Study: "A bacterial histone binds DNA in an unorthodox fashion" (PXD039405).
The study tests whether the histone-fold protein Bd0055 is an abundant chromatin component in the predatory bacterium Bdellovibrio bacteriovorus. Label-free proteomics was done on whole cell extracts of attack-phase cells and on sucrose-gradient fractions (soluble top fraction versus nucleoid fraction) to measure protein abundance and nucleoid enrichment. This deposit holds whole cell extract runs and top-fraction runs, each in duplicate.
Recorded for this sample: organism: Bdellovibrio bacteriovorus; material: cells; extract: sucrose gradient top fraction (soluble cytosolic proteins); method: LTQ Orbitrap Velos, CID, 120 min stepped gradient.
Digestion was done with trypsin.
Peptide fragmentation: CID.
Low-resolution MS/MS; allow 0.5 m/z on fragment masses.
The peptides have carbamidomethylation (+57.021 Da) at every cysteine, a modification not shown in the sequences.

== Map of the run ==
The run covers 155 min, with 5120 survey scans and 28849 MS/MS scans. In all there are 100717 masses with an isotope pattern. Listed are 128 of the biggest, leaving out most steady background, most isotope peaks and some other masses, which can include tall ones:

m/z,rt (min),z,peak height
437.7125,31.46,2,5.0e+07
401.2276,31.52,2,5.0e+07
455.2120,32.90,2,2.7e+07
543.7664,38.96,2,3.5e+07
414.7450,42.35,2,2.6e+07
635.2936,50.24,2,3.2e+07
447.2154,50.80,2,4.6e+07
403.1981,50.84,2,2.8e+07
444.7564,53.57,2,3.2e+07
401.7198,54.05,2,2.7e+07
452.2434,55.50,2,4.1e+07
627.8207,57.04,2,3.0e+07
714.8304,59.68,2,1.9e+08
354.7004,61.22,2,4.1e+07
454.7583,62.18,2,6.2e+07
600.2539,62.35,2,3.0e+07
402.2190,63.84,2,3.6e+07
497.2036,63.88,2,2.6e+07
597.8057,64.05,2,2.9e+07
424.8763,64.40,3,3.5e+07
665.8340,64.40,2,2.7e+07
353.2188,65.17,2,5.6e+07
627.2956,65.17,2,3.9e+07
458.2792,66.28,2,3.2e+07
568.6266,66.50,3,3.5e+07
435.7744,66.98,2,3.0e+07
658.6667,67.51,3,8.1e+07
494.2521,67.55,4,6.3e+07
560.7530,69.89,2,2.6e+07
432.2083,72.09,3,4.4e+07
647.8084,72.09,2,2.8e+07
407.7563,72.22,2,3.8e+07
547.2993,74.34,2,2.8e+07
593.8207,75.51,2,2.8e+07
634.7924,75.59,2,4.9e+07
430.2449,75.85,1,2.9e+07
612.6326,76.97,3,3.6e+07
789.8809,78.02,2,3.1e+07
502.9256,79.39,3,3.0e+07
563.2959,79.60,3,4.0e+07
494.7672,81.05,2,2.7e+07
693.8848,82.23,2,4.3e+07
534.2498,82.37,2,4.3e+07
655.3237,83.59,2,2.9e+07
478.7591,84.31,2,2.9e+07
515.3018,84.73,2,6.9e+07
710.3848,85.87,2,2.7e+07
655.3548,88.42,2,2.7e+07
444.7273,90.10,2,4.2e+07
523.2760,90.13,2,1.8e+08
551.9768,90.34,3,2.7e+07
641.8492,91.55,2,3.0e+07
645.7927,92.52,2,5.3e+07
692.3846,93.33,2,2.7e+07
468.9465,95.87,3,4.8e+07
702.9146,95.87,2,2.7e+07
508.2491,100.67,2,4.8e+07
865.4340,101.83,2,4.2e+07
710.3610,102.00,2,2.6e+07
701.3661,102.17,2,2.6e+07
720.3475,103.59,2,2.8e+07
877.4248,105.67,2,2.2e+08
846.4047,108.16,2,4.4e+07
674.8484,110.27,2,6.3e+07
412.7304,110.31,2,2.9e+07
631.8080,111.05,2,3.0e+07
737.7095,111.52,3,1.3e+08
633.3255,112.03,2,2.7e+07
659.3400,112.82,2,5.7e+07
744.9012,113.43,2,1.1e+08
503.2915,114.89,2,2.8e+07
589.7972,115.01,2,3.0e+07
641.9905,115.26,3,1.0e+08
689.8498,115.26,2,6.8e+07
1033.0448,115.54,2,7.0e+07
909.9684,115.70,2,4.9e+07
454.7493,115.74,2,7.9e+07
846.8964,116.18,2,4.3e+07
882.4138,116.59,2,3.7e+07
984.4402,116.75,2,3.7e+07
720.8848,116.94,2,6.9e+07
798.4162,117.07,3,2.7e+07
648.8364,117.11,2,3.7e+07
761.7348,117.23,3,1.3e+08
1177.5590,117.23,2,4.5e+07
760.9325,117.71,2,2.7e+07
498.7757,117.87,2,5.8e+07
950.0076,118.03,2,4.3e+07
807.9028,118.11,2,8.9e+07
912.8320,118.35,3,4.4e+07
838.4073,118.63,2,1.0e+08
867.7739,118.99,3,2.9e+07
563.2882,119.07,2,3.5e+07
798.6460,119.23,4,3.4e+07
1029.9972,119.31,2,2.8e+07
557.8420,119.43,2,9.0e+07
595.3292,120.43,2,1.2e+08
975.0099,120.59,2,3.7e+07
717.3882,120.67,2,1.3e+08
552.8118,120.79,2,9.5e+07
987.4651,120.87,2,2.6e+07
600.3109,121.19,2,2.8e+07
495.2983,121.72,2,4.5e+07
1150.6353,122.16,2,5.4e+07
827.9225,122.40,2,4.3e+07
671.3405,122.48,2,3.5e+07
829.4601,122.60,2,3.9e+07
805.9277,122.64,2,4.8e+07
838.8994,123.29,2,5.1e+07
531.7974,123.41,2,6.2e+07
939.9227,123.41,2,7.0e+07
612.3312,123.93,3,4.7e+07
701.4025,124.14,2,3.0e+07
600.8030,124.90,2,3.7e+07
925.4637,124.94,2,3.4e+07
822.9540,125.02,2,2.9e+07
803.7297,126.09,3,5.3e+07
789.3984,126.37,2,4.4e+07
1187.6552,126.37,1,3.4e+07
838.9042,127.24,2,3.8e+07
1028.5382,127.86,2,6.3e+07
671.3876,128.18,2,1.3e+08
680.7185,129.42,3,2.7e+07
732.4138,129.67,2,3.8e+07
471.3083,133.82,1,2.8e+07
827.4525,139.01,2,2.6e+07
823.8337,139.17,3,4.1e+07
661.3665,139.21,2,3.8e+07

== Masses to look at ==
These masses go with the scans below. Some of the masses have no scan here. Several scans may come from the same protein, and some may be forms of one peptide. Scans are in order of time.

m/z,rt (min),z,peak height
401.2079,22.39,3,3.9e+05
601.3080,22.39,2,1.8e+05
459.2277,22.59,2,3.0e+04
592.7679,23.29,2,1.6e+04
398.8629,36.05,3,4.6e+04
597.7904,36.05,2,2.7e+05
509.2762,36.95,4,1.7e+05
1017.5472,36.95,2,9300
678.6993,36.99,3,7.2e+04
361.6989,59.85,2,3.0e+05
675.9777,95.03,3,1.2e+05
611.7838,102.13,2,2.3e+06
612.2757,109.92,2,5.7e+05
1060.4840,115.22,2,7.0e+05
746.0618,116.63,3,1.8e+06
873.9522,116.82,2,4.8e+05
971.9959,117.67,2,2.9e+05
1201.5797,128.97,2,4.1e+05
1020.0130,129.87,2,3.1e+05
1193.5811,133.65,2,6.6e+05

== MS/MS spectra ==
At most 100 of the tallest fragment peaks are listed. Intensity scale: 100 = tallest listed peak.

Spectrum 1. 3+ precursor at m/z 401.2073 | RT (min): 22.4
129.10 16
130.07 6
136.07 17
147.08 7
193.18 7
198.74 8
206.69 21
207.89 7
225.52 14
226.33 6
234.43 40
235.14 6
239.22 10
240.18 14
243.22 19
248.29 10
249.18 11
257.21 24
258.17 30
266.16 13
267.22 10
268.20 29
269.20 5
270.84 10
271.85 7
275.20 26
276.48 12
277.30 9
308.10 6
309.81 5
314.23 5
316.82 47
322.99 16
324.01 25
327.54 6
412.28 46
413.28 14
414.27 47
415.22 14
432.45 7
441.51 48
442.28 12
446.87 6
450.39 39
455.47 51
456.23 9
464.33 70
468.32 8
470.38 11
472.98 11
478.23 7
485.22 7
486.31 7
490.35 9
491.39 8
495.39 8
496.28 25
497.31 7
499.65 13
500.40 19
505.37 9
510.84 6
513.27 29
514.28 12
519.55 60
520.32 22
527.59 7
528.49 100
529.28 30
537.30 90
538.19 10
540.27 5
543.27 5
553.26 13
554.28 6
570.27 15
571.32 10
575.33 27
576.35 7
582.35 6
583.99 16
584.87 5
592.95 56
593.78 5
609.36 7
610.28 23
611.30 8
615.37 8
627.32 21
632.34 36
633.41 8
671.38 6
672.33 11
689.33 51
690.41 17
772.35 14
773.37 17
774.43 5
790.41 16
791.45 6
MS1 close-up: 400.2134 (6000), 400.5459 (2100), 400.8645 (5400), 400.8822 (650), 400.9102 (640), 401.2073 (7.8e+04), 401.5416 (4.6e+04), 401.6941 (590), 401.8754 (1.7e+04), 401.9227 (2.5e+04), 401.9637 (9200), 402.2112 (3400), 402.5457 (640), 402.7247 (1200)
Fragment assignments:
147.08 y1
275.20 y2
412.28 y3
206.69 y3(2+)
575.33 y4
632.34 y5
316.82 y5(2+)
689.33 y6
537.30 y9(2+)
414.27 b3
513.27 b4
570.27 b5
627.32 b6
314.23 b6(2+)
790.41 b7
464.33 b8(2+)
528.49 b9(2+)
129.10 y1-18
258.17 y2-17
268.20 b2-17
496.28 b4-17
609.36 b6-18
772.35 b7-18
455.47 b8-18(2+)
136.07 Imm-Y
413.28 y3 M+1
415.22 b3 M+1
497.31 b4-17 M+1
514.28 b4 M+1
576.35 y4 M+1
633.41 y5 M+1
690.41 y6 M+1
791.45 b7 M+1
Proposed sequence: QREVGGYHQK - 99%
Protein: PilZ domain-containing protein (Bd0378, Q6MQT2)

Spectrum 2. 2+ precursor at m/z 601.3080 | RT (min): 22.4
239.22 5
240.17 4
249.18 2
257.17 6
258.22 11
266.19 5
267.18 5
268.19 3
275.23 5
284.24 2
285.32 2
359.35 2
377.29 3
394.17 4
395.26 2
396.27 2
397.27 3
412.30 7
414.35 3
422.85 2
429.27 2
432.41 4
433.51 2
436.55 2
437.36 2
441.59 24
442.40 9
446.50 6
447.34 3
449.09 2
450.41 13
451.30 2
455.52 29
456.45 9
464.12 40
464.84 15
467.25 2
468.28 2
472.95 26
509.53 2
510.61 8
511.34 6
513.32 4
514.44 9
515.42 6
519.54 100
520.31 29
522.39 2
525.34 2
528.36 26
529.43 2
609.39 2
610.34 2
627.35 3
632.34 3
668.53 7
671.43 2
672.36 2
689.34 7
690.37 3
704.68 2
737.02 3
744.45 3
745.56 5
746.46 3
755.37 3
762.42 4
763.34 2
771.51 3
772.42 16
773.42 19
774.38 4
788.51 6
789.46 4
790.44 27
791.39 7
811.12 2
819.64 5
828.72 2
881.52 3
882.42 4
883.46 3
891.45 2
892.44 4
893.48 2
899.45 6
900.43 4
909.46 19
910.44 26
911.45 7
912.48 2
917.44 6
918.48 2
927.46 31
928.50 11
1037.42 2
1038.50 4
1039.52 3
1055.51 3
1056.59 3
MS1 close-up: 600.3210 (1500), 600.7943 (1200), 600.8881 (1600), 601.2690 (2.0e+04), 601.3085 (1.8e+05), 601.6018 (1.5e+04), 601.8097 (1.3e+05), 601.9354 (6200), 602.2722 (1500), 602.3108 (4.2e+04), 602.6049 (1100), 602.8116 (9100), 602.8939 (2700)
Same neutral mass as scan 1, in a different charge state and at about the same time. Shared peaks include that scan's b4, b6, b7, b8(2+), y2, y3, y5 and y6.
Fragment assignments:
275.23 y2
412.30 y3
632.34 y5
689.34 y6
788.51 y7
917.44 y8
285.32 b2
414.35 b3
513.32 b4
627.35 b6
790.44 b7
927.46 b8
464.12 b8(2+)
258.22 y2-17
672.36 y6-17
450.41 y8-18(2+)
267.18 b2-18
396.27 b3-18
397.27 b3-17
609.39 b6-18
610.34 b6-17
772.42 b7-18
773.42 b7-17
909.46 b8-18
910.44 b8-17
1038.50 b9-17
519.54 b9-18(2+)
528.36 b9(2+) or y9-18(2+)
690.37 y6 M+1
774.38 b7-17 M+1
791.39 b7 M+1
911.45 b8-17 M+1
918.48 y8 M+1
928.50 b8 M+1
1039.52 b9-17 M+1
Proposed sequence: QREVGGYHQK - 99%
Protein: PilZ domain-containing protein (Bd0378, Q6MQT2)

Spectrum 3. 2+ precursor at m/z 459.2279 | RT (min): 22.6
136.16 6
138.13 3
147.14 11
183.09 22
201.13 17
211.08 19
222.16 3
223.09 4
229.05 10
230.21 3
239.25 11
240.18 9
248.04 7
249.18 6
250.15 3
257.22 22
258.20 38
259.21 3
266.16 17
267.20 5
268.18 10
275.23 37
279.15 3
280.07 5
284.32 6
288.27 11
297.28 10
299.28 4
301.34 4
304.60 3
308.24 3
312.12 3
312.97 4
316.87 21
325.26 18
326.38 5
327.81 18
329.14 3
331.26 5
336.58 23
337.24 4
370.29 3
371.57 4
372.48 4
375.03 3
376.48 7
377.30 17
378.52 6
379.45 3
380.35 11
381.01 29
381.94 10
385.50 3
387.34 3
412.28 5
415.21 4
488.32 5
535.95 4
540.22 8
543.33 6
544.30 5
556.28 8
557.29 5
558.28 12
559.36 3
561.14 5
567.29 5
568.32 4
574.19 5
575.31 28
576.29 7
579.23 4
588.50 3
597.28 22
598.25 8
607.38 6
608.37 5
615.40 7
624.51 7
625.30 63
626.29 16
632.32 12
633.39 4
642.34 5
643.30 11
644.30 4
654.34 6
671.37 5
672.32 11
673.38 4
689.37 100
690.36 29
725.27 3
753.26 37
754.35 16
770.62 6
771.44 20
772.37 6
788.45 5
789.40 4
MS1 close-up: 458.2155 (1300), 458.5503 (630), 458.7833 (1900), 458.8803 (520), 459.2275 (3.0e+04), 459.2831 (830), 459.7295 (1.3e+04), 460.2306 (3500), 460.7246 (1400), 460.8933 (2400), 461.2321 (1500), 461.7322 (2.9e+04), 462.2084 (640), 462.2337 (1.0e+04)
Relative to scan 1, this peptide measures about 284.16 Da lighter. Shared peaks include scan 1's y1, y2, y3, y4, y5, y5(2+) and y6. Moved by the same mass: that scan's b4 to 229.05 (b2 here).
Fragment assignments:
147.14 y1
275.23 y2
412.28 y3
575.31 y4
288.27 y4(2+)
632.32 y5
316.87 y5(2+)
689.37 y6
788.45 y7
229.05 b2
643.30 b6
257.22 y2-18
558.28 y4-17
672.32 y6-17
211.08 b2-18
268.18 b3-18
325.26 b4-18
488.32 b5-18
625.30 b6-18
201.13 a2
258.20 a3
771.44 b7 or y7-17
136.16 Imm-Y
559.36 y4-17 M+1
576.29 y4 M+1
626.29 b6-18 M+1
633.39 y5 M+1
644.30 b6 M+1
673.38 y6-17 M+1
690.36 y6 M+1
Proposed sequence: EVGGYHQK - 99%
Protein: PilZ domain-containing protein (Bd0378, Q6MQT2)

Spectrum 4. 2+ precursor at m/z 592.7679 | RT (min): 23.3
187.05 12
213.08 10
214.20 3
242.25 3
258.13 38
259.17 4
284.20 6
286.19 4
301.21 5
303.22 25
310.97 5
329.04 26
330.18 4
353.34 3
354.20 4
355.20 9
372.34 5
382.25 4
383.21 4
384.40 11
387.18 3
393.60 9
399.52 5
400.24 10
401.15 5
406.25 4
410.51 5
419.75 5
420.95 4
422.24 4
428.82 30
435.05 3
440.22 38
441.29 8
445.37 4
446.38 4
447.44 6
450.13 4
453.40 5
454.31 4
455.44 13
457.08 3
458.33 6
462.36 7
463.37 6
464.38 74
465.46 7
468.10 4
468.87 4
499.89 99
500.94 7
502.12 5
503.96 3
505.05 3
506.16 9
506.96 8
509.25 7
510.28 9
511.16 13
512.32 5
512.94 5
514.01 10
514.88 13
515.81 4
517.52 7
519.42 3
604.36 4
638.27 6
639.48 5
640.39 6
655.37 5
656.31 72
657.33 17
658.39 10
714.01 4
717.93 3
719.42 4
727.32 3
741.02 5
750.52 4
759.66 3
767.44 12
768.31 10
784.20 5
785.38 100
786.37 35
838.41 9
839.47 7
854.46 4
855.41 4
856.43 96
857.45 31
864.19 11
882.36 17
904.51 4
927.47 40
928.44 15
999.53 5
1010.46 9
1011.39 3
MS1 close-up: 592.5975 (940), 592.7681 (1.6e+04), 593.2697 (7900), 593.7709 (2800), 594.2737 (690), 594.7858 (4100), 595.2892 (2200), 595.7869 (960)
Fragment assignments:
303.22 y2
440.22 y3
656.31 y5
785.38 y6
856.43 y7
428.82 y7(2+)
927.47 y8
464.38 y8(2+)
499.89 y9(2+)
187.05 b2
258.13 b3
400.24 b5
882.36 b9
1010.46 b10
286.19 y2-17
422.24 y3-18
509.25 y4-18
510.28 y4-17
638.27 y5-18
767.44 y6-18
384.40 y6-18(2+)
838.41 y7-18
455.44 y8-18(2+)
382.25 b5-18
511.16 b6-18
727.32 b8-18
301.21 a4
329.04 b4 or y5(2+)
441.29 y3 M+1
512.32 b6-18 M+1
657.33 y5 M+1
786.37 y6 M+1
857.45 y7 M+1
928.44 y8 M+1
1011.39 b10 M+1
Proposed sequence: DAAAAEESHQR - 99%
Protein: Transcription factor CBF/NF-Y/archaeal histone domain-containing protein (Bd3044, Q6MIV3)

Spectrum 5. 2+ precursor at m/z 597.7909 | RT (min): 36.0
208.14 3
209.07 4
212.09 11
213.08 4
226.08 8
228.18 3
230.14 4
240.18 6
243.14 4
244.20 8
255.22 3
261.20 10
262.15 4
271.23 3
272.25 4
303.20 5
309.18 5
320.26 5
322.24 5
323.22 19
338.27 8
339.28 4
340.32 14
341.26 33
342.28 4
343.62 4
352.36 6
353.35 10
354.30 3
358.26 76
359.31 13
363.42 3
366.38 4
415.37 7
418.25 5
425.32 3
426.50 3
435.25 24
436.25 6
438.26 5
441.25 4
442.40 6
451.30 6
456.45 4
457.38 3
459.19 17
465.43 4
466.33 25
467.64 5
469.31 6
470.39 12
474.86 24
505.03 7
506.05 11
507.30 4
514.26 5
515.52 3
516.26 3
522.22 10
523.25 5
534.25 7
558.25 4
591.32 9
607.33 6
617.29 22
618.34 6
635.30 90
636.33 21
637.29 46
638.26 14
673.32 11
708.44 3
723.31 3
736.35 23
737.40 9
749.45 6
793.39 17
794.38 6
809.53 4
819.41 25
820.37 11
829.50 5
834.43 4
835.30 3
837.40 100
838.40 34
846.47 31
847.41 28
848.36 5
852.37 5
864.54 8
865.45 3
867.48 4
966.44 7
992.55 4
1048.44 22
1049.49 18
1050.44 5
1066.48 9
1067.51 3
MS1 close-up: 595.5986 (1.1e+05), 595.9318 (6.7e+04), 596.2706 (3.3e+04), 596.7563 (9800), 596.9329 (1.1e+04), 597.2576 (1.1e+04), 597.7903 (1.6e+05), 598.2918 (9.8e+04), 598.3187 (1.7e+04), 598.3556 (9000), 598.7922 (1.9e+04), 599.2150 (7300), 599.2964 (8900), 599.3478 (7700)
Fragment assignments:
261.20 y2
358.26 y3
459.19 y4
558.25 y5
673.32 y6
829.50 y7
992.55 y8
522.22 b4
637.29 b5
736.35 b6
837.40 b7
1048.44 b9
243.14 y2-18
244.20 y2-17
441.25 y4-18
819.41 b7-18
338.27 a3
359.31 y3 M+1
638.26 b5 M+1
737.40 b6 M+1
838.40 b7 M+1
1049.49 b9 M+1
Proposed sequence: SDYRDVTPNK - 99%
Protein: Yip1 domain-containing protein (Bd1554, Q6MMR9)

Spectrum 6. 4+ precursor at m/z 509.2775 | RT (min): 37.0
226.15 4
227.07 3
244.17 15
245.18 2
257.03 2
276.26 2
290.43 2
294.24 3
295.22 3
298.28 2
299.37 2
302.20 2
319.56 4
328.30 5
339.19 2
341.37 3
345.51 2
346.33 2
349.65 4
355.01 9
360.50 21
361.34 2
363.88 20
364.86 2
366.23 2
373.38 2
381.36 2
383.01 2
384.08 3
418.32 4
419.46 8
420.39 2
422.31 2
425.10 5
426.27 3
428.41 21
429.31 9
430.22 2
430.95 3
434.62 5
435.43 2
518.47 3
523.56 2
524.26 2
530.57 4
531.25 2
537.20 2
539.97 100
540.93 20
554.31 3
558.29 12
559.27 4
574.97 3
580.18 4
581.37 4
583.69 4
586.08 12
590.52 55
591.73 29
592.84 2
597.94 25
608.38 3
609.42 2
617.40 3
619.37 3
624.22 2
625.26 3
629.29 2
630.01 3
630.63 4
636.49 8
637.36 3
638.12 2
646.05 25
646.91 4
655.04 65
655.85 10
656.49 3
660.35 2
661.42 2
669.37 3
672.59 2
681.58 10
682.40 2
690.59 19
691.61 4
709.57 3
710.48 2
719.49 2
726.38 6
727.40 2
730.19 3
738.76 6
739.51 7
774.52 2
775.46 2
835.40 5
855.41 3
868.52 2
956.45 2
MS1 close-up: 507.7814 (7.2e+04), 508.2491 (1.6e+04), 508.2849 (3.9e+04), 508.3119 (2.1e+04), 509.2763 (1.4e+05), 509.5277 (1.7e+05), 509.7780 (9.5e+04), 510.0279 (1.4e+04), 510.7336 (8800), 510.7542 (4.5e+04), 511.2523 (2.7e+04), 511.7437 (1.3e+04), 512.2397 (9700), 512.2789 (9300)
Fragment assignments:
244.17 y2
669.37 y6
539.97 y10(2+)
360.50 y10(3+)
590.52 y11(2+)
655.04 y12(2+)
690.59 y13(2+)
558.29 b5
726.38 b7
363.88 b7(2+)
855.41 b8
428.41 b8(2+)
956.45 b9
619.37 b12(2+)
597.94 b17(3+)
226.15 y2-18
646.05 y12-18(2+)
681.58 y13-18(2+)
559.27 b5 M+1
727.40 b7 M+1
Proposed sequence: KKGDEPAETPLAQAKPEPK - 99%
Protein: PilZ domain-containing protein (Bd0378, Q6MQT2)

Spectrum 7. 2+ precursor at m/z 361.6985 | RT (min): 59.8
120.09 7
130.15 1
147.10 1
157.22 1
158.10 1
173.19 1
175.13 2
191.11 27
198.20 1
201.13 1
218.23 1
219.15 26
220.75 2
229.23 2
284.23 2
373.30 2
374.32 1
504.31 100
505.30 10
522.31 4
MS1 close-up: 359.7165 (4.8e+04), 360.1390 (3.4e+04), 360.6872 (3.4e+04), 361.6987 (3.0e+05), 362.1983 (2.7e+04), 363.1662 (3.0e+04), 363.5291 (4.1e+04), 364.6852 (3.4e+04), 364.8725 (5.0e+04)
Fragment assignments:
147.10 y1
218.23 y2
504.31 y5
219.15 b2
505.30 b5
191.11 a2
120.09 Imm-F
Proposed sequence: AFTGQAK - 60%; alternatively none of these - 40%
Protein: Mating pair stabilization protein TraN (traN, P24082, Escherichia coli), if the peptide is right

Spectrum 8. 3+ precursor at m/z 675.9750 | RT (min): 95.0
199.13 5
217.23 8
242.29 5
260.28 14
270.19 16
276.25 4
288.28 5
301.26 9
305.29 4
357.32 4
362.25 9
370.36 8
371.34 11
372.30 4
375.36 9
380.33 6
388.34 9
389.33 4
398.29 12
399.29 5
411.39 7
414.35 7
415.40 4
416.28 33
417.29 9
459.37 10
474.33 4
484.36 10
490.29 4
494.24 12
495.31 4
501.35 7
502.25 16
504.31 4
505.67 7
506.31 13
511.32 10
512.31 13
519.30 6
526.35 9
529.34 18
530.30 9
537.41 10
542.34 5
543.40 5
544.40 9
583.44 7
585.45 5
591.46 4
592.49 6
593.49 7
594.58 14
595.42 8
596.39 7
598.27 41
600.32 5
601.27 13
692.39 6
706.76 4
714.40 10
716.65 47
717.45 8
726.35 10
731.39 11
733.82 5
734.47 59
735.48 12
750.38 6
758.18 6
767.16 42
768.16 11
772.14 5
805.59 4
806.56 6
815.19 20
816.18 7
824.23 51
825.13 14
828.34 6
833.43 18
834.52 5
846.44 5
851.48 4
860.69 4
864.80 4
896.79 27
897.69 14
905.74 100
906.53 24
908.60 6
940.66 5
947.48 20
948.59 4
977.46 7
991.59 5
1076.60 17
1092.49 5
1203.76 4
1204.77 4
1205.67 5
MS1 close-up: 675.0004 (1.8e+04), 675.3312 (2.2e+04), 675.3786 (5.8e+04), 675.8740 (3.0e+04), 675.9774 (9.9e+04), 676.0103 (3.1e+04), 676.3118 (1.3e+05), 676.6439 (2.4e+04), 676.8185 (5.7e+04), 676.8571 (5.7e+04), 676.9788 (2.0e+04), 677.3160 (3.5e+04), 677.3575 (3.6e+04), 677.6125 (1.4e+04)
Fragment assignments:
411.39 y3
526.35 y4
726.35 y6
940.66 y8
544.40 y9(2+)
716.65 y13(2+)
767.16 y14(2+)
824.23 y15(2+)
905.74 y16(2+)
217.23 b2
380.33 b3
494.24 b4
601.27 b11(2+)
199.13 b2-18
495.31 b4 M+1
Proposed sequence: SEYNTSASVM[Oxidation]DVLSDHVR - 99%
Protein: Transcription factor CBF/NF-Y/archaeal histone domain-containing protein (Bd3044, Q6MIV3)

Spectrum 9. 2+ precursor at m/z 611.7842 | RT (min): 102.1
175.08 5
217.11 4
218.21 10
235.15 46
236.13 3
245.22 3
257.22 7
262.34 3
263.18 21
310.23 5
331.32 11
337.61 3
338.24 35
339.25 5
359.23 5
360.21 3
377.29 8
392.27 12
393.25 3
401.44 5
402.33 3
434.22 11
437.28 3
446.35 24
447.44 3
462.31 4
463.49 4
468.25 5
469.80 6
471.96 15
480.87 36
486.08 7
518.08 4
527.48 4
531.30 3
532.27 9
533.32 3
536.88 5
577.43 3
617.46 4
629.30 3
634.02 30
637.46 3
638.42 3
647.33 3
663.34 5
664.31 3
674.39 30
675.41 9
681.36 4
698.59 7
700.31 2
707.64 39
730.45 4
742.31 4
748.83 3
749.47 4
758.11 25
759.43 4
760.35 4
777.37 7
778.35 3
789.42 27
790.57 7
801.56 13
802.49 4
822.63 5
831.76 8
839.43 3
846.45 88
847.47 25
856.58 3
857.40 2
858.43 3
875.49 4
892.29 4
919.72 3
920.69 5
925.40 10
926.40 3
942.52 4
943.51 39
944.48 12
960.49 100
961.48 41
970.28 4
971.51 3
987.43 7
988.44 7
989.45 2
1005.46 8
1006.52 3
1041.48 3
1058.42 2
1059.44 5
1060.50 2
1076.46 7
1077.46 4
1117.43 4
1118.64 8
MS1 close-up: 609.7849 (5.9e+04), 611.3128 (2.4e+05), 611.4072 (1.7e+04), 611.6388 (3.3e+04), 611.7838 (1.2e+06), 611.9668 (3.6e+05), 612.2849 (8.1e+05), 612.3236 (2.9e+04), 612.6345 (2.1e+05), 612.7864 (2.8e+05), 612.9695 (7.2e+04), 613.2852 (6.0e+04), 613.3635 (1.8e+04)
Fragment assignments:
218.21 y2
331.32 y3
446.35 y4
674.39 y6
789.42 y7
846.45 y8
960.49 y9
480.87 y9(2+)
263.18 b2
377.29 b3
434.22 b4
664.31 b6
777.37 b7
892.29 b8
1005.46 b9
1076.46 b10
942.52 y9-18
943.51 y9-17
471.96 y9-18(2+)
245.22 b2-18
359.23 b3-18
531.30 b5-18
532.27 b5-17
647.33 b6-17
759.43 b7-18
760.35 b7-17
987.43 b9-18
1058.42 b10-18
1059.44 b10-17
235.15 a2
447.44 y4 M+1
533.32 b5-17 M+1
675.41 y6 M+1
778.35 b7 M+1
790.57 y7 M+1
847.47 y8 M+1
944.48 y9-17 M+1
961.48 y9 M+1
1006.52 b9 M+1
1060.50 b10-17 M+1
1077.46 b10 M+1
Proposed sequence: DFNGDDLDLAK - 99%
Protein: PilZ domain-containing protein (Bd0378, Q6MQT2)

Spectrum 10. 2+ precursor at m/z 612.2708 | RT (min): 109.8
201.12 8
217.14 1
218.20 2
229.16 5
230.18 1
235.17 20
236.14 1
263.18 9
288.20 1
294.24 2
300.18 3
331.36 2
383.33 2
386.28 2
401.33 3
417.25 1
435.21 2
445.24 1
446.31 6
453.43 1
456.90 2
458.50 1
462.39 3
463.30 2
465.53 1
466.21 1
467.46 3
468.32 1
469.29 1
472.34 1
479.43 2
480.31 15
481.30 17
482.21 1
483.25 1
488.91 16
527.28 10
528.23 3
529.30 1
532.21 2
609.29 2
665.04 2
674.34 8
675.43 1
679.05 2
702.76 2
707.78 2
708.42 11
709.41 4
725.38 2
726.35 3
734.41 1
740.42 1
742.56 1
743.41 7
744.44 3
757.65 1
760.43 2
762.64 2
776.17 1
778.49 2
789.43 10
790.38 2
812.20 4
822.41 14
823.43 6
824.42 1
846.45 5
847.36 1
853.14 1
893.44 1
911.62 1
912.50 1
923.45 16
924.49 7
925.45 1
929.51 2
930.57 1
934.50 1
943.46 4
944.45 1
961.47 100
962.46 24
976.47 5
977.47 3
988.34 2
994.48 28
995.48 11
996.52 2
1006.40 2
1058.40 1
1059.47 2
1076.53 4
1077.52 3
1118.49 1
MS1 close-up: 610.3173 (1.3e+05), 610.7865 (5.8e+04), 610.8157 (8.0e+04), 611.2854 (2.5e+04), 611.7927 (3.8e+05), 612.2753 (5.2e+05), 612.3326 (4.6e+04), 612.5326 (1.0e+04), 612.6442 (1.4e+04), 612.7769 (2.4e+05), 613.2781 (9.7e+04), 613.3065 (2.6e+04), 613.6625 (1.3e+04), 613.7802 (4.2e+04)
Against scan 9, the neutral mass is about 0.97 Da heavier. The peaks in common include that scan's b2, y3, y4, y6, y7, y8 and y9(2+).
Fragment assignments:
331.36 y3
446.31 y4
674.34 y6
789.43 y7
846.45 y8
961.47 y9
481.30 y9(2+)
263.18 b2
201.12 y2-17
943.46 y9-18
1059.47 b10-18
235.17 a2
675.43 y6 M+1
790.38 y7 M+1
847.36 y8 M+1
962.46 y9 M+1
Proposed sequence: DFN[Deamidated]GDDLDLAK - 90%
Protein: PilZ domain-containing protein (Bd0378, Q6MQT2)

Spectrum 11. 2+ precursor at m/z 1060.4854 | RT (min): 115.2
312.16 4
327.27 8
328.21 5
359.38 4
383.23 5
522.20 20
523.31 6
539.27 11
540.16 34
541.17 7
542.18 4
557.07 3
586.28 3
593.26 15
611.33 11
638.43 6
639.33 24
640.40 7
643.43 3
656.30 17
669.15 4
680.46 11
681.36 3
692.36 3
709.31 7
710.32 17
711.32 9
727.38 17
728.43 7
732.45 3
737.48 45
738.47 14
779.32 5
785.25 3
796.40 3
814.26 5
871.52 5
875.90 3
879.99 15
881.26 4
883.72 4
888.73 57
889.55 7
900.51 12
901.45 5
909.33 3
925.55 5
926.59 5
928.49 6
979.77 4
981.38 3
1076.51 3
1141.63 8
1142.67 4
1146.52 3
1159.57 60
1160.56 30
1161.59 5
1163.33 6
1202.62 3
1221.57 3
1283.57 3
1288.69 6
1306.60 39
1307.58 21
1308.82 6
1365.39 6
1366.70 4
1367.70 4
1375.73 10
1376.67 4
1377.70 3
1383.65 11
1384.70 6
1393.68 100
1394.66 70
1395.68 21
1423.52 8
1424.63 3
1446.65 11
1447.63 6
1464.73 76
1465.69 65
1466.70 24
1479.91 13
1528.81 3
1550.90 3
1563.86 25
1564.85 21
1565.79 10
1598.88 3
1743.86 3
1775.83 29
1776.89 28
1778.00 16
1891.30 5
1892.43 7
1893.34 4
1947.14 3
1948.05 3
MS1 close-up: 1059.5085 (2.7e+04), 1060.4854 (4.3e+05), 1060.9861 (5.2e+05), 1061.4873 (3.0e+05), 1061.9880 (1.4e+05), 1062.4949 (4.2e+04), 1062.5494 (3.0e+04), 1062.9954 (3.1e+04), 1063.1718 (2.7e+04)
Fragment assignments:
359.38 y3
522.20 y4
593.26 y5
680.46 y6
737.48 y7
900.51 y8
1159.57 y11
1306.60 y12
1393.68 y13
1464.73 y14
1563.86 y15
1775.83 y17
888.73 y17(2+)
656.30 b6
727.38 b7
814.26 b8
1076.51 b10
1383.65 b13
1141.63 y11-18
1288.69 y12-18
1375.73 y13-18
1446.65 y14-18
327.27 b3-18
539.27 b5-18
540.16 b5-17
638.43 b6-18
639.33 b6-17
709.31 b7-18
710.32 b7-17
796.40 b8-18
1146.52 b11-17
1202.62 b12-18
1366.70 b13-17
1423.52 b14-17
1743.86 b17-18
523.31 y4 M+1
541.17 b5-17 M+1
640.40 b6-17 M+1
681.36 y6 M+1
711.32 b7-17 M+1
728.43 b7 M+1
738.47 y7 M+1
901.45 y8 M+1
1142.67 y11-18 M+1
1160.56 y11 M+1
1307.58 y12 M+1
1367.70 b13-17 M+1
1384.70 b13 M+1
1394.66 y13 M+1
1424.63 b14-17 M+1
1465.69 y14 M+1
1564.85 y15 M+1
1776.89 y17 M+1
Proposed sequence: QTDPDVASFDSGYGSAYLAR - 99%
Protein: 1,4-dihydroxy-2-naphthoyl-CoA synthase (menB, Q6MHP8)

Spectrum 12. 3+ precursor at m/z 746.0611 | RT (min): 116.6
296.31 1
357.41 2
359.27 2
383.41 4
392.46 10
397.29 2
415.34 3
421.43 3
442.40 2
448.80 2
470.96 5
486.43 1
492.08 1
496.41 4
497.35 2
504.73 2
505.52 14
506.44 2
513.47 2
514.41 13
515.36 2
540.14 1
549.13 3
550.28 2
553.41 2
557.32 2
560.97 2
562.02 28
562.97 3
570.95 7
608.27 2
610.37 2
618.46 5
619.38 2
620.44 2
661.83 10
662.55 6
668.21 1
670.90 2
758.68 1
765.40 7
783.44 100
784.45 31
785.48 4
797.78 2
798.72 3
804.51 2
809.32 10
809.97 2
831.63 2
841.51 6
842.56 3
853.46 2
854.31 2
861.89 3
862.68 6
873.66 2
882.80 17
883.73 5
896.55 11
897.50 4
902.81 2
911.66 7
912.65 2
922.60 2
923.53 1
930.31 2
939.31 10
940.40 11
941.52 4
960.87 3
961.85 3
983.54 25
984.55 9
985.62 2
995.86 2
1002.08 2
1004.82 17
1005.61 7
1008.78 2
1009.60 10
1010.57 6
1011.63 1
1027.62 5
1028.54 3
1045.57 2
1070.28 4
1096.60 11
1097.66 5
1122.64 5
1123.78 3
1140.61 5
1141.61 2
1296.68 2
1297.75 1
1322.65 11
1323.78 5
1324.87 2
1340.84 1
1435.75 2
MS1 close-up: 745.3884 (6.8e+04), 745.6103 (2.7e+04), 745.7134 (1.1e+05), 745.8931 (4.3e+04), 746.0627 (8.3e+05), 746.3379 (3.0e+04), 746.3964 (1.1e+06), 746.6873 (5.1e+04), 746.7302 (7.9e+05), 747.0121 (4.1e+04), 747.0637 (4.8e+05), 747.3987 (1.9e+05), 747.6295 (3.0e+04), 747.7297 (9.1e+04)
Fragment assignments:
442.40 y4
783.44 y7
392.46 y7(2+)
896.55 y8
983.54 y9
1096.60 y10
1296.68 y12
911.66 y17(2+)
1004.82 y19(2+)
1070.28 y20(2+)
415.34 b4
841.51 b8
1027.62 b10
1140.61 b11
570.95 b11(2+)
1340.84 b13
765.40 y7-18
397.29 b4-18
496.41 b5-18
1009.60 b10-18
505.52 b10-18(2+)
1122.64 b11-18
562.02 b11-18(2+)
618.46 b12-18(2+)
661.83 b13-18(2+)
514.41 b5 or b10(2+)
784.45 y7 M+1
842.56 b8 M+1
897.50 y8 M+1
984.55 y9 M+1
1028.54 b10 M+1
1097.66 y10 M+1
1123.78 b11-18 M+1
1141.61 b11 M+1
1297.75 y12 M+1
Proposed sequence: PMSVVQAQVSILSIPEDAHSK - 99%
Protein: PilZ domain-containing protein (Bd0378, Q6MQT2)

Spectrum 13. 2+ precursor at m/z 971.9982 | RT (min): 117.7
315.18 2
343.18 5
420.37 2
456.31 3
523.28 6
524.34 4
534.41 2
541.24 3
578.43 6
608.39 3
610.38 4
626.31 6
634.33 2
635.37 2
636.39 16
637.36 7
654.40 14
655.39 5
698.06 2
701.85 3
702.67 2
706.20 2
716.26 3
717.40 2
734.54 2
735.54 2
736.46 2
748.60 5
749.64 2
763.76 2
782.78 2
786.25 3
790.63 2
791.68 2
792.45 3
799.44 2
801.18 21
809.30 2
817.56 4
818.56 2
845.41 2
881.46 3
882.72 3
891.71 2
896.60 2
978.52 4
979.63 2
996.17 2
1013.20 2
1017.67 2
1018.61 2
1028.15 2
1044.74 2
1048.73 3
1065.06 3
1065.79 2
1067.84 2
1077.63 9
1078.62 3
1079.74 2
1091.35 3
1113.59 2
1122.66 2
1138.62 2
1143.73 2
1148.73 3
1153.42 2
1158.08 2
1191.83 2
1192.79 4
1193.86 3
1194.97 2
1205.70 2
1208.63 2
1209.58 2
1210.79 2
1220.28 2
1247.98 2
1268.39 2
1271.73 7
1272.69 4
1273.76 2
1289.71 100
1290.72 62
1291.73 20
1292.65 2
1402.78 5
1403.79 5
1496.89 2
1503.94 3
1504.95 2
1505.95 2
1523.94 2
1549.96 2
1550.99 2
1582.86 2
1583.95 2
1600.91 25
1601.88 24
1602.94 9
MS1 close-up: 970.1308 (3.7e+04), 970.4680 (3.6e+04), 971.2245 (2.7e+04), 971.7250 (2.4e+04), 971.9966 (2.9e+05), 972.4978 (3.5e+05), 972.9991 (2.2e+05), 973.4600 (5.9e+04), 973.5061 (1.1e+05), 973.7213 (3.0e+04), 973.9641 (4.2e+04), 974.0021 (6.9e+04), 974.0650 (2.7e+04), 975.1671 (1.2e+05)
Fragment assignments:
748.60 y7
978.52 y9
1077.63 y10
1192.79 y11
1289.71 y12
1402.78 y13
1503.94 y14
1600.91 y15
801.18 y15(2+)
343.18 b4
541.24 b6
654.40 b7
1271.73 y12-18
523.28 b6-18
636.39 b7-18
315.18 a4
626.31 a7
655.39 b7 M+1
749.64 y7 M+1
979.63 y9 M+1
1078.62 y10 M+1
1193.86 y11 M+1
1290.72 y12 M+1
1403.79 y13 M+1
1504.95 y14 M+1
1601.88 y15 M+1
Proposed sequence: PGGMPTLPDVTENTLTATK - 99%
Protein: PilZ domain-containing protein (Bd0378, Q6MQT2)

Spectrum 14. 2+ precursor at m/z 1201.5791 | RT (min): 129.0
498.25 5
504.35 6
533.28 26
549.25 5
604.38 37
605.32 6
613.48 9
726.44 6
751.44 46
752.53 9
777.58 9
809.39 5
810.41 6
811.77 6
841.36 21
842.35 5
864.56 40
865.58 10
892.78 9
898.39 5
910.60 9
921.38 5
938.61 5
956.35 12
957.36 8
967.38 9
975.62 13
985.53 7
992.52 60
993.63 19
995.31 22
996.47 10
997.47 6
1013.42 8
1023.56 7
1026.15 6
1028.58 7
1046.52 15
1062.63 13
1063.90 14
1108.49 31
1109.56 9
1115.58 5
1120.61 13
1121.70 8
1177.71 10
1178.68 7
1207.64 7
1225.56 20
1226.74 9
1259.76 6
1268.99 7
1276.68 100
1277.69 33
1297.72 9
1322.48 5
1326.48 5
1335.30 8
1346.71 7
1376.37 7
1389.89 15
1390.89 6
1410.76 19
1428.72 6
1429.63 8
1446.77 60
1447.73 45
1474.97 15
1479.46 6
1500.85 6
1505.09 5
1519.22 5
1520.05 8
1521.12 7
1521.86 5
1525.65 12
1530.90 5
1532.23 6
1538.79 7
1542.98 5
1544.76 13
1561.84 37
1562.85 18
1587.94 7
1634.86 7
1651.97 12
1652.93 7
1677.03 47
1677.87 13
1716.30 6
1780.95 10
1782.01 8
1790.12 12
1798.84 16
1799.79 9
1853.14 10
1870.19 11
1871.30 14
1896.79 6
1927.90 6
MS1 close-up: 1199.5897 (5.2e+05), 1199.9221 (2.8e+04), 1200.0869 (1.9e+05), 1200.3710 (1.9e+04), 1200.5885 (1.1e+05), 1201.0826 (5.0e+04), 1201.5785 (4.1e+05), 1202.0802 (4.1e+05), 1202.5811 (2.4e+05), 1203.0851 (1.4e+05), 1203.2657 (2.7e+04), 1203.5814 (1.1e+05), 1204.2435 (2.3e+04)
Fragment assignments:
533.28 y5
604.38 y6
751.44 y7
864.56 y8
992.52 y9
1120.61 y10
1177.71 y11
1276.68 y12
1389.89 y13
1446.77 y14
1561.84 y15
1677.03 y16
726.44 b6
841.36 b7
956.35 b8
1013.42 b9
1225.56 b11
1410.76 b13
1538.79 b14
1798.84 b16
1259.76 y12-17
1428.72 y14-18
1544.76 y15-17
995.31 b9-18
1108.49 b10-18
1207.64 b11-18
1634.86 b15-17
1780.95 b16-18
985.53 a9
605.32 y6 M+1
752.53 y7 M+1
842.35 b7 M+1
865.58 y8 M+1
957.36 b8 M+1
993.63 y9 M+1
1121.70 y10 M+1
1178.68 y11 M+1
1226.74 b11 M+1
1277.69 y12 M+1
1390.89 y13 M+1
1447.73 y14 M+1
1562.85 y15 M+1
1677.87 y16 M+1
1782.01 b16-18 M+1
1799.79 b16 M+1
Proposed sequence: YGFNMIDDGLVGQQLFAGEATR - 55%; alternatively FGFNM[Oxidation]IDDGLVGQQLFAGEATR - 35%

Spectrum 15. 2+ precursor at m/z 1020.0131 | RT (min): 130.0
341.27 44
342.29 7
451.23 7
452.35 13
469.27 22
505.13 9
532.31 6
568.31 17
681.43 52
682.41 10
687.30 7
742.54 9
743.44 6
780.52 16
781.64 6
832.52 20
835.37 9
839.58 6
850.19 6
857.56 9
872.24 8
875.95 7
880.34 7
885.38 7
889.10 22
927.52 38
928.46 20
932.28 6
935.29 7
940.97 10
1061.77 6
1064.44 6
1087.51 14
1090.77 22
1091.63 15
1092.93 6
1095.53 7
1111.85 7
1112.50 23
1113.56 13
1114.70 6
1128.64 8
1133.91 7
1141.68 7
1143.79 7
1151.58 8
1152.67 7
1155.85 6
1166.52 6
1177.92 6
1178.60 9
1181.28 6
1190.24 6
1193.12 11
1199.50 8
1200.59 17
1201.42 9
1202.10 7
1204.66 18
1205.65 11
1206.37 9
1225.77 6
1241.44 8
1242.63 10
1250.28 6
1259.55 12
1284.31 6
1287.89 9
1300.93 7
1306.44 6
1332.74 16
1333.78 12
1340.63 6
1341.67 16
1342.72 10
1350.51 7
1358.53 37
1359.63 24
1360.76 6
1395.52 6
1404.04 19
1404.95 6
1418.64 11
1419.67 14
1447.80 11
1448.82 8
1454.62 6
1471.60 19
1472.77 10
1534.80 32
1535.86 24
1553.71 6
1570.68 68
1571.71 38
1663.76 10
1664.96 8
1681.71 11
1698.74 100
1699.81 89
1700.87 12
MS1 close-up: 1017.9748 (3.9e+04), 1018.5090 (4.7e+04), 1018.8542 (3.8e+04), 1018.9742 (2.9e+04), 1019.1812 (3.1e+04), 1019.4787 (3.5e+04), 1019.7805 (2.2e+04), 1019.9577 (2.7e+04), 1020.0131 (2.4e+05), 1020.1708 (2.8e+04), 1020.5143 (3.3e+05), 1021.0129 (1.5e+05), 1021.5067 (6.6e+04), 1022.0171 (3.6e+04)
Fragment assignments:
341.27 y3
469.27 y4
568.31 y5
681.43 y6
780.52 y7
927.52 y8
1090.77 y9
1204.66 y10
1332.74 y11
1447.80 y12
1534.80 y13
1663.76 y14
832.52 y14(2+)
889.10 y15(2+)
505.13 b4
835.37 b7
1112.50 b9
1259.55 b10
1358.53 b11
1471.60 b12
1570.68 b13
1698.74 b14
451.23 y4-18
932.28 b8-17
1095.53 b9-17
1241.44 b10-18
1340.63 b11-18
1454.62 b12-17
1553.71 b13-17
1681.71 b14-17
682.41 y6 M+1
781.64 y7 M+1
928.46 y8 M+1
1091.63 y9 M+1
1113.56 b9 M+1
1205.65 y10 M+1
1333.78 y11 M+1
1359.63 b11 M+1
1448.82 y12 M+1
1472.77 b12 M+1
1535.86 y13 M+1
1571.71 b13 M+1
1664.96 y14 M+1
1699.81 b14 M+1
Proposed sequence: DFLESDQNYFVIVQPPK - 99%
Protein: PilZ domain-containing protein (Bd0378, Q6MQT2)

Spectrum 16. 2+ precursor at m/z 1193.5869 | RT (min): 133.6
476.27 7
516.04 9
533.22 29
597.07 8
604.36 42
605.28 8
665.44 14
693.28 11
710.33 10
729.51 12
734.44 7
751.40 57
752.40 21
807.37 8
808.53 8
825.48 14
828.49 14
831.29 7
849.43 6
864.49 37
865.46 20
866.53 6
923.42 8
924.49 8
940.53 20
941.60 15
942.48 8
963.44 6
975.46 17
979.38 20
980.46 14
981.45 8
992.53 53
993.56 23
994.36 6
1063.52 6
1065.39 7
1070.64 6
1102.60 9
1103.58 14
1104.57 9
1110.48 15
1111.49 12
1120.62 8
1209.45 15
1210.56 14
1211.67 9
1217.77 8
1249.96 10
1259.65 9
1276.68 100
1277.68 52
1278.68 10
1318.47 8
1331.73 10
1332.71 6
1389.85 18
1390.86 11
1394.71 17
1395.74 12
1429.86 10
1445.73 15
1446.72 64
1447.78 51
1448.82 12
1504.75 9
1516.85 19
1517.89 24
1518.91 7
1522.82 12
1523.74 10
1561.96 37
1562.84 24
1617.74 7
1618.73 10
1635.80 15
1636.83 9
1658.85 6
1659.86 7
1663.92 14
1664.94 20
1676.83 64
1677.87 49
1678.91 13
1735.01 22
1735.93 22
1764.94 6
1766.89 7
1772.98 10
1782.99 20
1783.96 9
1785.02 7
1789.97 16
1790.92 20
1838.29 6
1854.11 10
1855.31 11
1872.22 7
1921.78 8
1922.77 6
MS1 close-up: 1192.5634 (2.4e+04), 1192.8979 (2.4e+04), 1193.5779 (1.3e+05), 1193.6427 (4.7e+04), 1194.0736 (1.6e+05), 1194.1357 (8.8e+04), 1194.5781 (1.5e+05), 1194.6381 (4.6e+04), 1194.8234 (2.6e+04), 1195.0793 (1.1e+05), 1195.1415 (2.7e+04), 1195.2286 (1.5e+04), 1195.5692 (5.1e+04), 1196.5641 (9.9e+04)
Fragment assignments:
476.27 y4
533.22 y5
604.36 y6
751.40 y7
864.49 y8
992.53 y9
1120.62 y10
1276.68 y12
1389.85 y13
1446.72 y14
1561.96 y15
1676.83 y16
1789.97 y17
710.33 b6
825.48 b7
940.53 b8
1110.48 b10
1209.45 b11
1394.71 b13
1522.82 b14
1635.80 b15
1782.99 b16
734.44 y7-17
1102.60 y10-18
1103.58 y10-17
1259.65 y12-17
1658.85 y16-18
1659.86 y16-17
693.28 b6-17
807.37 b7-18
923.42 b8-17
979.38 b9-18
1504.75 b14-18
1617.74 b15-18
1618.73 b15-17
1764.94 b16-18
605.28 y6 M+1
752.40 y7 M+1
865.46 y8 M+1
941.60 b8 M+1
993.56 y9 M+1
1104.57 y10-17 M+1
1111.49 b10 M+1
1210.56 b11 M+1
1277.68 y12 M+1
1390.86 y13 M+1
1395.74 b13 M+1
1447.78 y14 M+1
1523.74 b14 M+1
1562.84 y15 M+1
1636.83 b15 M+1
1677.87 y16 M+1
1783.96 b16 M+1
1790.92 y17 M+1
Proposed sequence: FGFNMIDDGLVGQQLFAGEATR - 99%
Protein: 1,4-dihydroxy-2-naphthoyl-CoA synthase (menB, Q6MHP8)

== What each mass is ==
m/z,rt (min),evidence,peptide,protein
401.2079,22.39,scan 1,QREVGGYHQK,PilZ domain-containing protein (Q6MQT2)
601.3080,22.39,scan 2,QREVGGYHQK,PilZ domain-containing protein (Q6MQT2)
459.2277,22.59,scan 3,EVGGYHQK,PilZ domain-containing protein (Q6MQT2)
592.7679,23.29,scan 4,DAAAAEESHQR,Transcription factor CBF/NF-Y/archaeal histone domain-containing protein (Q6MIV3)
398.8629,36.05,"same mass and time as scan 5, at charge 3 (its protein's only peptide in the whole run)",SDYRDVTPNK,Yip1 domain-containing protein (Q6MMR9) (rests on one peptide)
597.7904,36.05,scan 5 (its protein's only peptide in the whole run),SDYRDVTPNK,Yip1 domain-containing protein (Q6MMR9) (rests on one peptide)
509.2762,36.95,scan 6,KKGDEPAETPLAQAKPEPK,PilZ domain-containing protein (Q6MQT2)
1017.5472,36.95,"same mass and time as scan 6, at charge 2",KKGDEPAETPLAQAKPEPK,PilZ domain-containing protein (Q6MQT2)
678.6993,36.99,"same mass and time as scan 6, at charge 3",KKGDEPAETPLAQAKPEPK,PilZ domain-containing protein (Q6MQT2)
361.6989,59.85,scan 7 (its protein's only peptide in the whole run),AFTGQAK (uncertain),"traN, if the peptide is right (rests on one peptide)"
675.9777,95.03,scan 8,SEYNTSASVM[Oxidation]DVLSDHVR,Transcription factor CBF/NF-Y/archaeal histone domain-containing protein (Q6MIV3)
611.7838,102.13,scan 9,DFNGDDLDLAK,PilZ domain-containing protein (Q6MQT2)
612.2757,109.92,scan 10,DFN[Deamidated]GDDLDLAK,PilZ domain-containing protein (Q6MQT2)
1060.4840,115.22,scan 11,QTDPDVASFDSGYGSAYLAR,menB
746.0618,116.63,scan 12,PMSVVQAQVSILSIPEDAHSK,PilZ domain-containing protein (Q6MQT2)
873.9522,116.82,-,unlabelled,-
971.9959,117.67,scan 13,PGGMPTLPDVTENTLTATK,PilZ domain-containing protein (Q6MQT2)
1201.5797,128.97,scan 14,YGFNMIDDGLVGQQLFAGEATR (uncertain),-
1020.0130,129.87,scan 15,DFLESDQNYFVIVQPPK,PilZ domain-containing protein (Q6MQT2)
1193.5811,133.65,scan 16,FGFNMIDDGLVGQQLFAGEATR,menB

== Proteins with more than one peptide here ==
- Scans 1, 2, 3, 6, 9, 10, 12, 13 and 15: 7 peptides of PilZ domain-containing protein (Bd0378, Q6MQT2). These scans cover residues 25-45, 61-96, 121-141 and 154-172 of its 289 residues.
- Scans 4 and 8: 2 peptides of Transcription factor CBF/NF-Y/archaeal histone domain-containing protein (Bd3044, Q6MIV3). These scans cover residues 79-89 and 133-150 of its 178 residues.
- Scans 11 and 16: 2 peptides of 1,4-dihydroxy-2-naphthoyl-CoA synthase (menB, Q6MHP8). These scans cover residues 168-187 and 248-269 of its 299 residues.